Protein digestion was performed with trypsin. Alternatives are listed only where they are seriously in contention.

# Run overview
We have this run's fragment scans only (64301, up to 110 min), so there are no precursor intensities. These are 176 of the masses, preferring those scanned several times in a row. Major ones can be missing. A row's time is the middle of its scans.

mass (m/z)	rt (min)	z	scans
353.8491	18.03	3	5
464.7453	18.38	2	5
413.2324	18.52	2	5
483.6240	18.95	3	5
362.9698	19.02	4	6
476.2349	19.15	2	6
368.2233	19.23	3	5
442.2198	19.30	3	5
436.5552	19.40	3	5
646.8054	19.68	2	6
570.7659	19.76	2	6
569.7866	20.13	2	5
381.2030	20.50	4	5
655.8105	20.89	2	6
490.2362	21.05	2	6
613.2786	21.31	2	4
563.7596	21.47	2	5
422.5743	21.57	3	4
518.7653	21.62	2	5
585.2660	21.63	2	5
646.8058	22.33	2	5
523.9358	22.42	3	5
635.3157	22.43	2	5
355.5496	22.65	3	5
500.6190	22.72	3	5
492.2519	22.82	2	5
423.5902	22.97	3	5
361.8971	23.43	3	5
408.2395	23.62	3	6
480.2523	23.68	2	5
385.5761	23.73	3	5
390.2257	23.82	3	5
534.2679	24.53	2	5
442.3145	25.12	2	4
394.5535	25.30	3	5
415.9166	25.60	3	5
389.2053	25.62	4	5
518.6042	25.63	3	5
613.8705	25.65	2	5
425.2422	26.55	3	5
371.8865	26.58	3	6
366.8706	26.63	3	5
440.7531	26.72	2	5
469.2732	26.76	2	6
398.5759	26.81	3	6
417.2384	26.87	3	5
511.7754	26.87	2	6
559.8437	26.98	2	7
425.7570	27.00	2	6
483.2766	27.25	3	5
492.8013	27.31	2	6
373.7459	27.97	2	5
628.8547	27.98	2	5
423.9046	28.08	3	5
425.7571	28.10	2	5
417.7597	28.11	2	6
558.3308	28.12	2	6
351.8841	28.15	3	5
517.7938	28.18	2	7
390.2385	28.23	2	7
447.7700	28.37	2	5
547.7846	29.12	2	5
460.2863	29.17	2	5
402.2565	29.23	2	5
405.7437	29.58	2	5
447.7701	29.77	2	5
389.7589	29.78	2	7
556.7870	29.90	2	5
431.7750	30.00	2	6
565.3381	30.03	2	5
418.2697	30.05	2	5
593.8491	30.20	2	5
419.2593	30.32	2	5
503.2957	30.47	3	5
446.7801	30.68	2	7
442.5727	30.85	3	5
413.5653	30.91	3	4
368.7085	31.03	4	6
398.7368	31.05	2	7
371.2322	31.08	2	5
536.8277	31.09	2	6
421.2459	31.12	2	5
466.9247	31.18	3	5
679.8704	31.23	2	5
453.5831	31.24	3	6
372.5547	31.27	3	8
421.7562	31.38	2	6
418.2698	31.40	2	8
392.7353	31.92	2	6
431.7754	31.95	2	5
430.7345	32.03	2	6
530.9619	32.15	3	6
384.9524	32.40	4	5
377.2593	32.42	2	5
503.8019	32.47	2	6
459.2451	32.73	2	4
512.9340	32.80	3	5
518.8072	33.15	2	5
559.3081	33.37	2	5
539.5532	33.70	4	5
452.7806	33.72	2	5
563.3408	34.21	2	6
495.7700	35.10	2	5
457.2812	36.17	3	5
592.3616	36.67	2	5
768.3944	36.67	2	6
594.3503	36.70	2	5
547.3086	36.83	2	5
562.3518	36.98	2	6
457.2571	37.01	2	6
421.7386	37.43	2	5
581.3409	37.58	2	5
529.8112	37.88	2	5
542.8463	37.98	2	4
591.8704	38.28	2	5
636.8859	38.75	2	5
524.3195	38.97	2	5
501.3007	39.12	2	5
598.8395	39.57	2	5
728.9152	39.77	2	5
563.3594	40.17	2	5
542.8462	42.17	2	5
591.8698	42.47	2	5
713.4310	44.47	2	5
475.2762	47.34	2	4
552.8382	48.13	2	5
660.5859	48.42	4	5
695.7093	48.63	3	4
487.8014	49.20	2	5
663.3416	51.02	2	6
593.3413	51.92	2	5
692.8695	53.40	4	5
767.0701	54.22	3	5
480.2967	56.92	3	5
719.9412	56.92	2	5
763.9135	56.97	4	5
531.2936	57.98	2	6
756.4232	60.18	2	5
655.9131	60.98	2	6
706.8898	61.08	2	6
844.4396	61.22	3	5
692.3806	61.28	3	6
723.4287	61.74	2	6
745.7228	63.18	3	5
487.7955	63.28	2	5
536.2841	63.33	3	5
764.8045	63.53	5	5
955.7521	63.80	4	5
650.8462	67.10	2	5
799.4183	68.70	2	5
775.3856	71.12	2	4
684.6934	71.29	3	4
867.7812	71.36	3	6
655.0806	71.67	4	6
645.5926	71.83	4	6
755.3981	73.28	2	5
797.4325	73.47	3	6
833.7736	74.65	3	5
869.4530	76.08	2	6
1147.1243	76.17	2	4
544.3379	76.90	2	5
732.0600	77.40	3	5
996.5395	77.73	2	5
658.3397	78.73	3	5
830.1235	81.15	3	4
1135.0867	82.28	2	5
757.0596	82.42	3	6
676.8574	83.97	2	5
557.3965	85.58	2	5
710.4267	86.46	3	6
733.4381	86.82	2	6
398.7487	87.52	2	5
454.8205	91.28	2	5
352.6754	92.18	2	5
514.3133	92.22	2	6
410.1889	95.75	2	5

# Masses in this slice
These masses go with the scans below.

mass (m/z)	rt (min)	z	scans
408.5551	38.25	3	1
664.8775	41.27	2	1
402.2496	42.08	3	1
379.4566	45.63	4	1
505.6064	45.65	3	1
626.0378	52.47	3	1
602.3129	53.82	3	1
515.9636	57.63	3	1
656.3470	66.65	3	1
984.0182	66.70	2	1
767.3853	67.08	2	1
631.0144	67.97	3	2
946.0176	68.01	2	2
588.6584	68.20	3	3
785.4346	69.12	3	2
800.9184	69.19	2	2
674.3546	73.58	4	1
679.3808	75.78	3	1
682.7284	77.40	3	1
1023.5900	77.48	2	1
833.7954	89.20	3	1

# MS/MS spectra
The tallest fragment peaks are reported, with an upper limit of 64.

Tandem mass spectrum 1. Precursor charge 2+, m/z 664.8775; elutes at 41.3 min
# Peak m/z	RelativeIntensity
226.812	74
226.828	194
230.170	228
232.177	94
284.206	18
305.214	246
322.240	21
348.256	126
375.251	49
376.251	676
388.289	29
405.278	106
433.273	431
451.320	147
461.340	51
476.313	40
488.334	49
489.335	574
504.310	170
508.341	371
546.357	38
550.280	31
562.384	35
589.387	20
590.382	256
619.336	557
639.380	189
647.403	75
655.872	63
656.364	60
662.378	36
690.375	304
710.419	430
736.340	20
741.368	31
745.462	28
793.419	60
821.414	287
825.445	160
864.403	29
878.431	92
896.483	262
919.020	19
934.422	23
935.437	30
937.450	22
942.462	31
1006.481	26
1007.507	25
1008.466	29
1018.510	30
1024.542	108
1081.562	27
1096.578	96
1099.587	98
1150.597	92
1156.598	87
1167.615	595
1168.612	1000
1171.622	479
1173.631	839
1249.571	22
Assignment: (tmtpro)-QADAMGK(tmtpro)
Probability correct: 0.99
Fragment annotation:
y_1+: 451.320
y_2+: 508.341
y_3+: 639.380
y_4+: 710.419
y_5+: 825.445
y_6+: 896.483
b_1+: 433.273
b_2+: 504.310
b_3+: 619.336
b_4+: 690.375
b_5+: 821.414
b_6+: 878.431
a_1+: 405.278
a_2+: 476.313
a_4+: 662.378
a_5+: 793.419
parent-H2O++: 655.872
parent-NH3++: 656.364
intact tag: 305.214

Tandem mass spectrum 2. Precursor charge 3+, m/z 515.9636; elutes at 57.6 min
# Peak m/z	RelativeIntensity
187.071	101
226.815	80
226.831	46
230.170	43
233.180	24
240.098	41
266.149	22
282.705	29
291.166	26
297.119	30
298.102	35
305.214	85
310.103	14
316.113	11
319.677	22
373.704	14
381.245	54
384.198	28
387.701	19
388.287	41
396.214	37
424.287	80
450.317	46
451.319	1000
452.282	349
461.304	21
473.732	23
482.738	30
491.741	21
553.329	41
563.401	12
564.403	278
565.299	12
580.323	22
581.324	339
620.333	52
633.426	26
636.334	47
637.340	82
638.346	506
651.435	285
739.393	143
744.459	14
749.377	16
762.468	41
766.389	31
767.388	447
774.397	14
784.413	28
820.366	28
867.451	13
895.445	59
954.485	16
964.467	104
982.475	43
Assignment: (tmtpro)-FEGEQSLK(tmtpro)
Probability correct: 0.99
Fragment annotation:
y_1+: 451.319
y_2+: 564.403
y_2++: 282.705
y_3+: 651.435
b_1+: 452.282
b_2+: 581.324
b_3+: 638.346
b_4+: 767.388
b_5+: 895.445
b_6+: 982.475
y_3-H2O+: 633.426
y_4-NH3+: 762.468
y_4-H2O++: 381.245
b_3-H2O+: 620.333
b_4-H2O+: 749.377
b_6-H2O+: 964.467
a_1+: 424.287
a_2+: 553.329
a_4+: 739.393
a_5+: 867.451
a_6+: 954.485
internal EG: 187.071
internal EGE-H2O: 298.102
internal EGE: 316.113
intact tag: 305.214

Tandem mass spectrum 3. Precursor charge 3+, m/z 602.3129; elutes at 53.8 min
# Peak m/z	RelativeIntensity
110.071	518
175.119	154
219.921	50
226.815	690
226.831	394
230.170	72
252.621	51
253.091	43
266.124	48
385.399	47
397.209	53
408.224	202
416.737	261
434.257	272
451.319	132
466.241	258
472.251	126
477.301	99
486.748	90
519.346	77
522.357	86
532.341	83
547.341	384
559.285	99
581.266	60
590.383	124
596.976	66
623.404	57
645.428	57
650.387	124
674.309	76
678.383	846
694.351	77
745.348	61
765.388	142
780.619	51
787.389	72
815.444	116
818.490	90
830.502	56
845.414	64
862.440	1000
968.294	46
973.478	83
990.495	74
Assignment: (tmtpro)-EIMHQPALDQYR
Probability correct: 0.99
Fragment annotation:
y_1+: 175.119
y_3+: 466.241
y_4+: 581.266
y_5+: 694.351
y_6+: 765.388
y_7+: 862.440
y_8+: 990.495
b_1+: 434.257
b_2+: 547.341
b_3+: 678.383
b_4+: 815.444
b_4++: 408.224
b_5++: 472.251
y_7-NH3+: 845.414
y_8-NH3+: 973.478
y_8-H2O++: 486.748
a_2+: 519.346
a_3+: 650.387
internal HQ: 266.124
internal PALD: 397.209
imm H: 110.071

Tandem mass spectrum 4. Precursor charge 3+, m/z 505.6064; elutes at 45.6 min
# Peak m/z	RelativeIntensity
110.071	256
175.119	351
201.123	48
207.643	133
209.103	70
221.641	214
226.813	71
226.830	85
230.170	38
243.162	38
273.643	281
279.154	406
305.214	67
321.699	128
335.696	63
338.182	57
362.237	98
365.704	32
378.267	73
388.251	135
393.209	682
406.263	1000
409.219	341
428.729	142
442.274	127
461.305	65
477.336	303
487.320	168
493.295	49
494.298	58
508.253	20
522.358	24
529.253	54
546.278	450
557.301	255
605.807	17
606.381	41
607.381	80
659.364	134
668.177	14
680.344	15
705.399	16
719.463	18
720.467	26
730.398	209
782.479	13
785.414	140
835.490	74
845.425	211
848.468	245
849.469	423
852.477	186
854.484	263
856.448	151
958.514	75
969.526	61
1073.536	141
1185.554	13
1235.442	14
Assignment: (tmtpro)-HDLDALHAYR
Probability correct: 0.99
Fragment annotation:
y_1+: 175.119
y_2+: 338.182
y_3+: 409.219
y_4+: 546.278
y_4++: 273.643
y_5+: 659.364
y_6+: 730.398
y_6++: 365.704
y_7+: 845.425
y_8+: 958.514
y_9+: 1073.536
b_1+: 442.274
b_1++: 221.641
b_2+: 557.301
b_2++: 279.154
b_3++: 335.696
b_4+: 785.414
b_4++: 393.209
b_5+: 856.448
b_5++: 428.729
b_6+: 969.526
y_4-NH3+: 529.253
internal HA: 209.103
imm H: 110.071
intact tag: 305.214

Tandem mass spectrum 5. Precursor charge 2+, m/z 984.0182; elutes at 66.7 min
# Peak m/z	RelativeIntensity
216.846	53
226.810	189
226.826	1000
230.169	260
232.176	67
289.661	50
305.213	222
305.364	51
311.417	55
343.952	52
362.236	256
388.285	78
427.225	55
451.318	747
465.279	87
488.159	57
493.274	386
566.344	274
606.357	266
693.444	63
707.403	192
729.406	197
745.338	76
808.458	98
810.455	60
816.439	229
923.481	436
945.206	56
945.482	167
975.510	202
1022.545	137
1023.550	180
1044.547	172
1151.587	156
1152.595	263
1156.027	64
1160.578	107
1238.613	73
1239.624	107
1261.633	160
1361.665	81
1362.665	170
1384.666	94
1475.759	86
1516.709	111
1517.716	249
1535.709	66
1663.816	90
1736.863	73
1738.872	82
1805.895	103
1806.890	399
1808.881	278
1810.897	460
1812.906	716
Assignment: (tmtpro)-GMLTTDVESYDK(tmtpro)
Probability correct: 0.99
Fragment annotation:
y_1+: 451.318
y_2+: 566.344
y_3+: 729.406
y_4+: 816.439
y_5+: 945.482
y_6+: 1044.547
y_9+: 1361.665
b_1+: 362.236
b_2+: 493.274
b_3+: 606.357
b_4+: 707.403
b_5+: 808.458
b_6+: 923.481
b_7+: 1022.545
b_8+: 1151.587
b_9+: 1238.613
b_11+: 1516.709
a_2+: 465.279
intact tag: 305.213
b_9+ 13C: 1239.624

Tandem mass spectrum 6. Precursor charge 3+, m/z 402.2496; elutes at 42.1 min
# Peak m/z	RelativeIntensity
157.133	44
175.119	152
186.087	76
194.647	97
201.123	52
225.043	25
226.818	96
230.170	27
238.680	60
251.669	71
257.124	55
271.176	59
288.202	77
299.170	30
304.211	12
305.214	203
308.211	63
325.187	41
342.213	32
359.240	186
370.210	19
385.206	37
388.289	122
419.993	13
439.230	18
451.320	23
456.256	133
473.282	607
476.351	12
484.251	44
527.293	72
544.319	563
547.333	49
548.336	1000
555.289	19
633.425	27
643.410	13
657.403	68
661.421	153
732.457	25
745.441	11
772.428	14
Assignment: K(tmtpro)DLANAIR
Probability correct: 0.98
Fragment annotation:
y_1+: 175.119
y_2+: 288.202
y_3+: 359.240
y_4+: 473.282
y_5+: 544.319
y_6+: 657.403
y_7+: 772.428
b_2+: 548.336
b_3+: 661.421
b_4+: 732.457
y_2-NH3+: 271.176
y_3-NH3+: 342.213
y_4-NH3+: 456.256
y_5-NH3+: 527.293
b_3-H2O+: 643.410
a_3+: 633.425
internal AN: 186.087
internal ANA: 257.124
internal LAN: 299.170
internal LANA: 370.210
intact tag: 305.214

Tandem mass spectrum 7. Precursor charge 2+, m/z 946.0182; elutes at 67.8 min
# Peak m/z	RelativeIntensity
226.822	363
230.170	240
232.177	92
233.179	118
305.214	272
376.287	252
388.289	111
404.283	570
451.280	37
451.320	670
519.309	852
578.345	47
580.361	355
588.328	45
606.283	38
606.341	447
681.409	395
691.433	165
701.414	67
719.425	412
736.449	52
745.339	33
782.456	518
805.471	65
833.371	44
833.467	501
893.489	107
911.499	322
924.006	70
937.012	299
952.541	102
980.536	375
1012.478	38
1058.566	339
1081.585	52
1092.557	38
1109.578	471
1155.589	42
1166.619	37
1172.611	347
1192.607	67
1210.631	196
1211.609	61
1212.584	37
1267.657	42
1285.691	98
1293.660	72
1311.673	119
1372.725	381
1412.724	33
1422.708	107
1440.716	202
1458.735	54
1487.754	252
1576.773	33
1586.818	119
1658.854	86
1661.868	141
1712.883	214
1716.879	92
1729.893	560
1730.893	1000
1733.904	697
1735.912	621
Assignment: (tmtpro)-VDSLNFETTEK(tmtpro)
Probability correct: 0.99
Fragment annotation:
y_1+: 451.320
y_2+: 580.361
y_3+: 681.409
y_4+: 782.456
y_5+: 911.499
y_6+: 1058.566
y_7+: 1172.611
y_8+: 1285.691
y_9+: 1372.725
y_10+: 1487.754
b_1+: 404.283
b_2+: 519.309
b_3+: 606.341
b_4+: 719.425
b_5+: 833.467
b_6+: 980.536
b_7+: 1109.578
b_8+: 1210.631
b_9+: 1311.673
b_10+: 1440.716
y_5-H2O+: 893.489
y_7-NH3+: 1155.589
b_3-H2O+: 588.328
b_4-H2O+: 701.414
b_7-NH3+: 1092.557
b_8-H2O+: 1192.607
b_9-H2O+: 1293.660
b_10-H2O+: 1422.708
a_1+: 376.287
a_3+: 578.345
a_4+: 691.433
a_5+: 805.471
a_6+: 952.541
a_7+: 1081.585
a_10+: 1412.724
parent-H2O++: 937.012
intact tag: 305.214

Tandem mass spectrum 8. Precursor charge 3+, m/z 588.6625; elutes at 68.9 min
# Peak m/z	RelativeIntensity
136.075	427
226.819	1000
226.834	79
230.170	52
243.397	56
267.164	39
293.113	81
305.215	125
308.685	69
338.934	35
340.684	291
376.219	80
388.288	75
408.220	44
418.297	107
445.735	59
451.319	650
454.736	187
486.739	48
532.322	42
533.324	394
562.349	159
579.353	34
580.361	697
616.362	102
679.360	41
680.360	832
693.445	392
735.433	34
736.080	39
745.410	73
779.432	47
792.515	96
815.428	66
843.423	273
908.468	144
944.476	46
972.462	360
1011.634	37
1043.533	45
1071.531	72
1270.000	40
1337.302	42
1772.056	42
Assignment: (tmtpro)-LDM(ox)YEVIEK(tmtpro)
Probability correct: 0.99
Fragment annotation:
y_1+: 451.319
y_2+: 580.361
y_3+: 693.445
y_4+: 792.515
b_1+: 418.297
b_2+: 533.324
b_3+: 680.360
b_4+: 843.423
b_5+: 972.462
b_6+: 1071.531
y_2-H2O+: 562.349
b_3-CH4SO+: 616.362
b_5-CH4SO+: 908.468
a_4+: 815.428
a_5+: 944.476
a_6+: 1043.533
internal YE: 293.113
imm Y: 136.075
intact tag: 305.215

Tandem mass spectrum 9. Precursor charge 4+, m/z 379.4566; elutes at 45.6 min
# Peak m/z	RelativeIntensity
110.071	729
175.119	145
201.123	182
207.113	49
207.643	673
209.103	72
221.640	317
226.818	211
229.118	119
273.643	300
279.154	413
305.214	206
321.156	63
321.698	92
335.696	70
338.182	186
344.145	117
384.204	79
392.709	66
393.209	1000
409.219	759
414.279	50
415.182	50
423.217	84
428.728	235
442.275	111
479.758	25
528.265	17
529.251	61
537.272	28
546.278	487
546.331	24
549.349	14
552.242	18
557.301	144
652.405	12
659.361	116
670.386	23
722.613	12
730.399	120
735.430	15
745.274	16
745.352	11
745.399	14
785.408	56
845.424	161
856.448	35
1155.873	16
Same neutral mass as scan 4, at another charge and at about the same time. The peaks in common include scan 4's y_1+, y_2+, y_3+, y_4+, y_4++, y_5+, y_6+ and y_7+.
Assignment: (tmtpro)-HDLDALHAYR
Probability correct: 0.99
Fragment annotation:
y_1+: 175.119
y_2+: 338.182
y_3+: 409.219
y_4+: 546.278
y_4++: 273.643
y_5+: 659.361
y_6+: 730.399
y_7+: 845.424
y_7++: 423.217
y_8++: 479.758
y_9++: 537.272
b_1+: 442.275
b_1++: 221.640
b_2+: 557.301
b_2++: 279.154
b_3+: 670.386
b_3++: 335.696
b_4+: 785.408
b_4++: 393.209
b_5+: 856.448
b_5++: 428.728
y_2-NH3+: 321.156
y_4-NH3+: 529.251
y_9-H2O++: 528.265
b_4-H2O++: 384.204
a_1+: 414.279
internal DL-CO: 201.123
internal HA: 209.103
internal DL: 229.118
internal DLD: 344.145
internal DLDA: 415.182
imm H: 110.071
intact tag: 305.214

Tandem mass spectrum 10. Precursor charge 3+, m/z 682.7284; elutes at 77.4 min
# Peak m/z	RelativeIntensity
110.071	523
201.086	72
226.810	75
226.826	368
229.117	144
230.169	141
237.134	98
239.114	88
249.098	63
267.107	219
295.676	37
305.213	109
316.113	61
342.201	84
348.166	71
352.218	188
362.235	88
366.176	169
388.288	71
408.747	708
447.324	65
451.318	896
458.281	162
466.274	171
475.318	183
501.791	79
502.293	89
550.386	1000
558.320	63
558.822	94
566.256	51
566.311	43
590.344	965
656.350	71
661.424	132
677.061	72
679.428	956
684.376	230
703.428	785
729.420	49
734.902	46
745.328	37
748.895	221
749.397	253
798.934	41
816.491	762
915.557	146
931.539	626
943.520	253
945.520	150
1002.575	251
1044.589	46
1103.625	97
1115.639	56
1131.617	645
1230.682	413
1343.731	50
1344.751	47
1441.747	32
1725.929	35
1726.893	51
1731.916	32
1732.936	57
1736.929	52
Assignment: (tmtpro)-GIDILDAEVHEVK(tmtpro)
Probability correct: 0.99
Fragment annotation:
y_1+: 451.318
y_2+: 550.386
y_3+: 679.428
y_4+: 816.491
y_4++: 408.747
y_5+: 915.557
y_5++: 458.281
y_6+: 1044.589
y_7+: 1115.639
y_7++: 558.320
b_1+: 362.235
b_2+: 475.318
b_3+: 590.344
b_4+: 703.428
b_6+: 931.539
b_7+: 1002.575
b_8+: 1131.617
b_9+: 1230.682
b_10++: 684.376
b_11++: 748.895
y_3-H2O+: 661.424
a_2+: 447.324
a_8+: 1103.625
internal AE: 201.086
internal ID: 229.117
internal VH: 237.134
internal HE-CO: 239.114
internal HE-H2O: 249.098
internal HE: 267.107
internal DAE: 316.113
internal IDI: 342.201
internal EVH-H2O: 348.166
internal EVH: 366.176
imm H: 110.071
intact tag: 305.213
b_11++ 13C: 749.397

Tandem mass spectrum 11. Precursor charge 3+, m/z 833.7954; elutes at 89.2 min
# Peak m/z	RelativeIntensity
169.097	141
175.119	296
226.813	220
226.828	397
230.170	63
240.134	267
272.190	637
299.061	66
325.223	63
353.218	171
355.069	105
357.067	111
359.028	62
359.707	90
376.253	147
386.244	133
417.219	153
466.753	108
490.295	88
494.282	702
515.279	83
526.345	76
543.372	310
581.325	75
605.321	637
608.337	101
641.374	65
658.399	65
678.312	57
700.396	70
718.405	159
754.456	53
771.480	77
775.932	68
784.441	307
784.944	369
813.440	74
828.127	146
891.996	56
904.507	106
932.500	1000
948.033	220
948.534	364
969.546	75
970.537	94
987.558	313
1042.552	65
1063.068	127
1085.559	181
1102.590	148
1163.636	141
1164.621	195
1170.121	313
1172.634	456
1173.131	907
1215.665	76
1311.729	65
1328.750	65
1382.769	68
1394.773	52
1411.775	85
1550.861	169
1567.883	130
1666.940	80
Assignment: (tmtpro)-ANDIDVPAALIDSEIDVLRR
Probability correct: 0.99
Fragment annotation:
y_1+: 175.119
y_4+: 543.372
y_4++: 272.190
y_5+: 658.399
y_6+: 771.480
y_6++: 386.244
y_8+: 987.558
y_8++: 494.282
y_9+: 1102.590
y_10+: 1215.665
y_10++: 608.337
y_11+: 1328.750
y_12++: 700.396
y_14+: 1567.883
y_14++: 784.441
y_15+: 1666.940
y_17++: 948.033
b_1+: 376.253
b_2+: 490.295
b_3+: 605.321
b_4+: 718.405
b_6+: 932.500
y_4-NH3+: 526.345
y_5-NH3+: 641.374
y_6-NH3+: 754.456
y_8-H2O+: 969.546
y_8-NH3+: 970.537
y_9-NH3+: 1085.559
y_11-NH3+: 1311.729
y_12-NH3+: 1382.769
y_14-NH3+: 1550.861
y_14-NH3++: 775.932
a_6+: 904.507
parent-NH3+++: 828.127
internal PA: 169.097
internal PAA: 240.134
internal PAAL: 353.218
internal PAALID: 581.325
y_14++ 13C: 784.944
y_17++ 13C: 948.534

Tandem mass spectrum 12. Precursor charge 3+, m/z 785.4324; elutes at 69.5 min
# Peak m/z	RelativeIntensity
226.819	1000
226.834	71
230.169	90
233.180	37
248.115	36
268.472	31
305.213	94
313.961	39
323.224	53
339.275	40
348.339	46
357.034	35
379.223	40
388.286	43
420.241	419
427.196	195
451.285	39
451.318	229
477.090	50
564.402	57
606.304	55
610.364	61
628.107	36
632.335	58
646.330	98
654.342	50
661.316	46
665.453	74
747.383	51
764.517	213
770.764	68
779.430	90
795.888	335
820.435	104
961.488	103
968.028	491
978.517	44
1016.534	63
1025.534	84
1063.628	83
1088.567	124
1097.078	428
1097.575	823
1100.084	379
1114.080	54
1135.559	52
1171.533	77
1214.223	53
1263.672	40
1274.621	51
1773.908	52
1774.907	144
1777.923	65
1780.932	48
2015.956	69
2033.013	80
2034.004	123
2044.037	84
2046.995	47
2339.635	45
Assignment: (tmtpro)-N(deam)GETLWERPSDVTIK(tmtpro)
Probability correct: 0.99
Fragment annotation:
y_1+: 451.318
y_2+: 564.402
y_3+: 665.453
y_4+: 764.517
y_7+: 1063.628
y_8++: 610.364
y_14++: 968.028
b_1+: 420.241
b_3+: 606.304
b_5+: 820.435
b_7+: 1135.559
b_8++: 646.330
b_11++: 795.888
b_8-NH3+: 1274.621
parent-H2O+++: 779.430
intact tag: 305.213

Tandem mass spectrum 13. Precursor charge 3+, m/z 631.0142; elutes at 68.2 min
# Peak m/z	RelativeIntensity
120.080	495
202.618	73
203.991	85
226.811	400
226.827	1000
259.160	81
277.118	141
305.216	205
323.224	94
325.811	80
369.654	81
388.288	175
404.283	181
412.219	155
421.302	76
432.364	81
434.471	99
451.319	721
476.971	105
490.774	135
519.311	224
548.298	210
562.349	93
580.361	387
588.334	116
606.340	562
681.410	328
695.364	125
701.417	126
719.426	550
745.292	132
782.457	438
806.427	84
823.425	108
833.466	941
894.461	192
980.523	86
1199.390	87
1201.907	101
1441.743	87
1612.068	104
The same neutral mass as scan 7, at another charge and at about the same time. The peaks in common include scan 7's b_2+, b_3+, b_4+, b_5+, y_1+, y_2+, y_3+ and y_4+.
Assignment: (tmtpro)-VDSLNFETTEK(tmtpro)
Probability correct: 0.99
Fragment annotation:
y_1+: 451.319
y_2+: 580.361
y_3+: 681.410
y_4+: 782.457
b_1+: 404.283
b_2+: 519.311
b_3+: 606.340
b_4+: 719.426
b_5+: 833.466
y_2-H2O+: 562.349
b_3-H2O+: 588.334
b_4-H2O+: 701.417
internal FE: 277.118
imm F: 120.080
intact tag: 305.216

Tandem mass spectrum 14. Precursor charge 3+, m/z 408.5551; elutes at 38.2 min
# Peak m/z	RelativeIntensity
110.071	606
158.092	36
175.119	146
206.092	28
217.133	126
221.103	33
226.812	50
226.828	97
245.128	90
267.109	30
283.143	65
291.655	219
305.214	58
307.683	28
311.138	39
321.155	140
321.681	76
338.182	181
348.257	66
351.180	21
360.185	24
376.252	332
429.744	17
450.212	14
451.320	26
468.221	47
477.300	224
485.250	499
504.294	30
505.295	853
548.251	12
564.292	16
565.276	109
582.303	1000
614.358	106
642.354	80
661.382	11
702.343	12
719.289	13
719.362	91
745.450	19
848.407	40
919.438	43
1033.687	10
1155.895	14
Assignment: (tmtpro)-AEHPFYR
Probability correct: 0.99
Fragment annotation:
y_1+: 175.119
y_2+: 338.182
y_3+: 485.250
y_4+: 582.303
y_4++: 291.655
y_5+: 719.362
y_5++: 360.185
y_6+: 848.407
b_1+: 376.252
b_2+: 505.295
b_3+: 642.354
b_3++: 321.681
y_1-NH3+: 158.092
y_2-NH3+: 321.155
y_3-NH3+: 468.221
y_4-H2O+: 564.292
y_4-NH3+: 565.276
y_4-NH3++: 283.143
a_1+: 348.257
a_2+: 477.300
a_3+: 614.358
internal PF-CO: 217.133
internal PF: 245.128
internal EH: 267.109
internal FY: 311.138
imm H: 110.071
intact tag: 305.214

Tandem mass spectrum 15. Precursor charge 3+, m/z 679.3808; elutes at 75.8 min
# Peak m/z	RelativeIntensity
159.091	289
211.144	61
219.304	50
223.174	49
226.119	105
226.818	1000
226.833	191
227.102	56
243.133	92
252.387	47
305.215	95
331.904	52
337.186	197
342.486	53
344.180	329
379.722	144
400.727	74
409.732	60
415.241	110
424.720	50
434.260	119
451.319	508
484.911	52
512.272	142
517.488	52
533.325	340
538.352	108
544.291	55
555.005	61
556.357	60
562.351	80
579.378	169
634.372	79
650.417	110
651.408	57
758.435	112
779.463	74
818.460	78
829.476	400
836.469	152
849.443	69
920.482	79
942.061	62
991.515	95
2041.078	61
Assignment: (tmtpro)-EVPQAWLEEAQK(tmtpro)
Probability correct: 0.99
Fragment annotation:
y_1+: 451.319
y_2+: 579.378
y_3+: 650.417
y_4+: 779.463
b_1+: 434.260
b_2+: 533.325
b_4+: 758.435
b_5+: 829.476
y_2-NH3+: 562.351
imm W: 159.091
intact tag: 305.215

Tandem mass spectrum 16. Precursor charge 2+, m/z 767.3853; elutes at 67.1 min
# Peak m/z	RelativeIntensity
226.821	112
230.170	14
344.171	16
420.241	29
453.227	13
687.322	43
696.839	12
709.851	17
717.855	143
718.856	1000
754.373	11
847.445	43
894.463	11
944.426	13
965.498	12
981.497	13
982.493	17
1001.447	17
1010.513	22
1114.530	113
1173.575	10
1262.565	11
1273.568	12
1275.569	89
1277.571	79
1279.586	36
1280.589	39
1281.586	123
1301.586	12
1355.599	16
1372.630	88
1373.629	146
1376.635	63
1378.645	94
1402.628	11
Assignment: (tmtpro)-DLGAGEYYWR
Probability correct: 0.90
Fragment annotation:
y_4+: 687.322
y_7+: 944.426
y_8+: 1001.447
y_9+: 1114.530
b_1+: 420.241
b_6+: 847.445
b_7+: 1010.513
b_8+: 1173.575
y_2-NH3+: 344.171

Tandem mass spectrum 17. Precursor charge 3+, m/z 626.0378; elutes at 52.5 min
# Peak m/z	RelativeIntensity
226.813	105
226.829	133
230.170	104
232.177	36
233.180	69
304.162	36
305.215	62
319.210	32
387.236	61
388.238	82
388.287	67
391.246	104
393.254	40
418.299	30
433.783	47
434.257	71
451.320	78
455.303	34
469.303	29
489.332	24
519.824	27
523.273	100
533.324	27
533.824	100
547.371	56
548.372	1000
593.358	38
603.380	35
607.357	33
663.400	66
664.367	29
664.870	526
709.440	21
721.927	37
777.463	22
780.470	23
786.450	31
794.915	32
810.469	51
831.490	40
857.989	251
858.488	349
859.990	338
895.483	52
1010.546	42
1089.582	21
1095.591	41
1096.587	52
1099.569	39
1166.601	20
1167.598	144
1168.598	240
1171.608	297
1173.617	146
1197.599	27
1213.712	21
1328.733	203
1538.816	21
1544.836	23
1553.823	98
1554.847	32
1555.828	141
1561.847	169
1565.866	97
Assignment: (tmtpro)-EK(tmtpro)AEFDPK(tmtpro)
Probability correct: 0.99
Fragment annotation:
y_1+: 451.320
y_2+: 548.372
y_3+: 663.400
y_4+: 810.469
y_6+: 1010.546
y_7++: 721.927
b_1+: 434.257
b_2++: 433.783
b_3++: 469.303
b_4++: 533.824
b_5+: 1213.712
b_5++: 607.357
b_6+: 1328.733
b_6++: 664.870
intact tag: 305.215

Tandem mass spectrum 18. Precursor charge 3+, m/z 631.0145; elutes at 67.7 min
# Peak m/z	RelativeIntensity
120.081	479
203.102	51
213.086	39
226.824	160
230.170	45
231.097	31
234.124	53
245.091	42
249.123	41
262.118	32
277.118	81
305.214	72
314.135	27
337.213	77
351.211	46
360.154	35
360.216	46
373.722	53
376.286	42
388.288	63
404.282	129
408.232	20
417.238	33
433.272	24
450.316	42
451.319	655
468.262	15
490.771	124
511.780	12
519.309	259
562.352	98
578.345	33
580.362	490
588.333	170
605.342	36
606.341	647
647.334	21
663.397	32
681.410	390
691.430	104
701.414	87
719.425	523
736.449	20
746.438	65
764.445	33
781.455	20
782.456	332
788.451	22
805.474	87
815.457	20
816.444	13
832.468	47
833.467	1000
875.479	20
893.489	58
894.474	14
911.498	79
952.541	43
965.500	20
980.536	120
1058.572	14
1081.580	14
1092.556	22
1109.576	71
The same neutral mass as scan 7, at another charge and at about the same time. The peaks in common include scan 7's b_6+, b_7+, y_1+, y_2+, y_3+, y_4+, y_5+ and y_6+.
Assignment: (tmtpro)-VDSLNFETTEK(tmtpro)
Probability correct: 0.99
Fragment annotation:
y_1+: 451.319
y_2+: 580.362
y_3+: 681.410
y_4+: 782.456
y_5+: 911.498
y_6+: 1058.572
b_1+: 404.282
b_2+: 519.309
b_3+: 606.341
b_4+: 719.425
b_5+: 833.467
b_6+: 980.536
b_7+: 1109.576
y_2-H2O+: 562.352
y_3-H2O+: 663.397
y_4-H2O+: 764.445
y_5-H2O+: 893.489
y_5-NH3+: 894.474
b_3-H2O+: 588.333
b_4-H2O+: 701.414
b_5-H2O+: 815.457
b_5-NH3+: 816.444
b_7-NH3+: 1092.556
a_1+: 376.286
a_3+: 578.345
a_4+: 691.430
a_5+: 805.474
a_6+: 952.541
a_7+: 1081.580
internal TT: 203.102
internal ET-H2O: 213.086
internal ET: 231.097
internal NF-CO: 234.124
internal FE-CO: 249.123
internal NF: 262.118
internal FE: 277.118
imm F: 120.081
intact tag: 305.214

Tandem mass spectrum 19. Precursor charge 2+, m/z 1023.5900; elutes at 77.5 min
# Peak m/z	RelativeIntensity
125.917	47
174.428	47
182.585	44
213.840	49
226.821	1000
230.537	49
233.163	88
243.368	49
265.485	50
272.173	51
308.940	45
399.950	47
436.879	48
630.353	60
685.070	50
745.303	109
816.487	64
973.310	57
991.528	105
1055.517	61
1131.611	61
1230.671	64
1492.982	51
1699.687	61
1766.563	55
The same neutral mass as scan 10, in a different charge state and at about the same time. Recurring here: scan 10's b_8+, b_9+ and y_4+.
Assignment: (tmtpro)-GIDILDAEVHEVK(tmtpro)
Probability correct: 0.60
Other possibilities: something else, 0.40
Fragment annotation:
y_4+: 816.487
b_8+: 1131.611
b_9+: 1230.671

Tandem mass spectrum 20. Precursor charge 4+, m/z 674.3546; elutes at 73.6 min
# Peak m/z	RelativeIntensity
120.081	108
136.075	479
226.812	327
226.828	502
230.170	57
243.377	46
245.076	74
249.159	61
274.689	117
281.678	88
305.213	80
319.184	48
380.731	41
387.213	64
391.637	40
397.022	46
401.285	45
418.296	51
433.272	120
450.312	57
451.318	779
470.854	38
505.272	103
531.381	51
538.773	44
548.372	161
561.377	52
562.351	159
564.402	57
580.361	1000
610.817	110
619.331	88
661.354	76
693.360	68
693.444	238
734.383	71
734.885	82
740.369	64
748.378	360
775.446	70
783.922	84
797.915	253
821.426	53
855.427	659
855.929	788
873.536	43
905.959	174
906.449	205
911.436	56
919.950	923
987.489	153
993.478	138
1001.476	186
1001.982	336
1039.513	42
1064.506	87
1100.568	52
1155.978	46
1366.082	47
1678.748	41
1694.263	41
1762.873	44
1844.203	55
Assignment: (tmtpro)-QFGESRPNQFVDEYLEK(tmtpro)
Probability correct: 0.99
Fragment annotation:
y_1+: 451.318
y_2+: 580.361
y_3+: 693.444
y_6+: 1100.568
b_1+: 433.272
b_6++: 505.272
b_8++: 610.817
b_10++: 748.378
b_11++: 797.915
b_12++: 855.427
b_13++: 919.950
b_14++: 1001.476
y_2-H2O+: 562.351
y_2-H2O++: 281.678
b_13-NH3++: 911.436
internal DE: 245.076
imm F: 120.081
imm Y: 136.075
intact tag: 305.213
b_12++ 13C: 855.929
b_14++ 13C: 1001.982

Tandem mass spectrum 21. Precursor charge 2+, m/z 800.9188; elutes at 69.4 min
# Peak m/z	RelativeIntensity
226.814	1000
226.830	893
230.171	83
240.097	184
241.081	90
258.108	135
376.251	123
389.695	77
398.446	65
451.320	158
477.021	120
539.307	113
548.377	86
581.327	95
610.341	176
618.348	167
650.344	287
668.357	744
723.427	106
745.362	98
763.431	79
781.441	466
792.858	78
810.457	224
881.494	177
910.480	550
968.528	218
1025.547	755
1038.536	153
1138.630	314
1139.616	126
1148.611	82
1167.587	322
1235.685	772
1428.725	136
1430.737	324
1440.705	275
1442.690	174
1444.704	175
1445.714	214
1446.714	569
Assignment: unidentified
A peptide near this m/z would explain some peaks: (tmtpro)-FESIEQEPLGSASIAQVHR, charge 3, m/z 801.43; its peaks: y_4+ 539.307, b_2+ 581.327, y_5+ 610.341, b_3+ 668.357, y_6+ 723.427, b_4+ 781.441, y_7+ 810.457, y_8+ 881.494, b_5+ 910.480, y_9+ 968.528, y_10+ 1025.547, b_6+ 1038.536, y_11+ 1138.630, b_7+ 1167.587, y_12+ 1235.685

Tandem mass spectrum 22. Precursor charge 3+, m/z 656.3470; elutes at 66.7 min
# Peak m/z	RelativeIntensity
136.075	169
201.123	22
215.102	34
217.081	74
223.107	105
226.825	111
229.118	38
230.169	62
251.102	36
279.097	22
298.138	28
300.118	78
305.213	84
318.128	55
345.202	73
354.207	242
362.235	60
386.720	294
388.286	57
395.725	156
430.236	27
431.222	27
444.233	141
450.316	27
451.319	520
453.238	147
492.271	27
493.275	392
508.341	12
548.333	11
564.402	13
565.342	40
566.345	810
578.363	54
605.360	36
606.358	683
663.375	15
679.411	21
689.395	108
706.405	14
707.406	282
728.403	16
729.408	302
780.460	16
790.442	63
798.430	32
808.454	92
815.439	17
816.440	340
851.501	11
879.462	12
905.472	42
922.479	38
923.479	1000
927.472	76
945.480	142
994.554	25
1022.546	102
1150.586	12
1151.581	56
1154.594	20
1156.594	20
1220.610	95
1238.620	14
The same neutral mass as scan 5, at another charge and at about the same time. Shared peaks include that scan's b_7+, b_8+, b_9+, y_1+, y_2+, y_3+, y_4+ and y_5+.
Assignment: (tmtpro)-GMLTTDVESYDK(tmtpro)
Probability correct: 0.99
Fragment annotation:
y_1+: 451.319
y_2+: 566.345
y_3+: 729.408
y_4+: 816.440
y_5+: 945.480
b_1+: 362.235
b_2+: 493.275
b_3+: 606.358
b_4+: 707.406
b_5+: 808.454
b_6+: 923.479
b_7+: 1022.546
b_8+: 1151.581
b_9+: 1238.620
y_2-H2O+: 548.333
y_4-H2O+: 798.430
y_5-H2O+: 927.472
b_4-H2O+: 689.395
b_5-H2O+: 790.442
b_6-H2O+: 905.472
b_9-H2O+: 1220.610
a_3+: 578.363
a_4+: 679.411
a_5+: 780.460
a_7+: 994.554
internal VE-CO: 201.123
internal DV: 215.102
internal TD: 217.081
internal SY-CO: 223.107
internal VE: 229.118
internal SY: 251.102
internal YD: 279.097
internal TTD-H2O: 300.118
internal TTD: 318.128
imm Y: 136.075
intact tag: 305.213

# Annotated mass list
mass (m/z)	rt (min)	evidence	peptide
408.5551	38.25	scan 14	(tmtpro)-AEHPFYR
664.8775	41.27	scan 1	(tmtpro)-QADAMGK(tmtpro)
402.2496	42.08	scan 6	K(tmtpro)DLANAIR
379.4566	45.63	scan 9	(tmtpro)-HDLDALHAYR
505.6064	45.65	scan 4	(tmtpro)-HDLDALHAYR
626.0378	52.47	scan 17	(tmtpro)-EK(tmtpro)AEFDPK(tmtpro)
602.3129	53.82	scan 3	(tmtpro)-EIMHQPALDQYR
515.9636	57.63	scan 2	(tmtpro)-FEGEQSLK(tmtpro)
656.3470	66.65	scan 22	(tmtpro)-GMLTTDVESYDK(tmtpro)
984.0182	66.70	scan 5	(tmtpro)-GMLTTDVESYDK(tmtpro)
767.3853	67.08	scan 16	(tmtpro)-DLGAGEYYWR
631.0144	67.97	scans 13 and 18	(tmtpro)-VDSLNFETTEK(tmtpro)
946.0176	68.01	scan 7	(tmtpro)-VDSLNFETTEK(tmtpro)
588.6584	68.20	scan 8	(tmtpro)-LDM(ox)YEVIEK(tmtpro)
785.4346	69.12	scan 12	(tmtpro)-N(deam)GETLWERPSDVTIK(tmtpro)
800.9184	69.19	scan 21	unknown
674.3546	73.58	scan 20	(tmtpro)-QFGESRPNQFVDEYLEK(tmtpro)
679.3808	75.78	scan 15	(tmtpro)-EVPQAWLEEAQK(tmtpro)
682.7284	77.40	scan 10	(tmtpro)-GIDILDAEVHEVK(tmtpro)
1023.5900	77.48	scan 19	(tmtpro)-GIDILDAEVHEVK(tmtpro) (uncertain)
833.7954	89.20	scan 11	(tmtpro)-ANDIDVPAALIDSEIDVLRR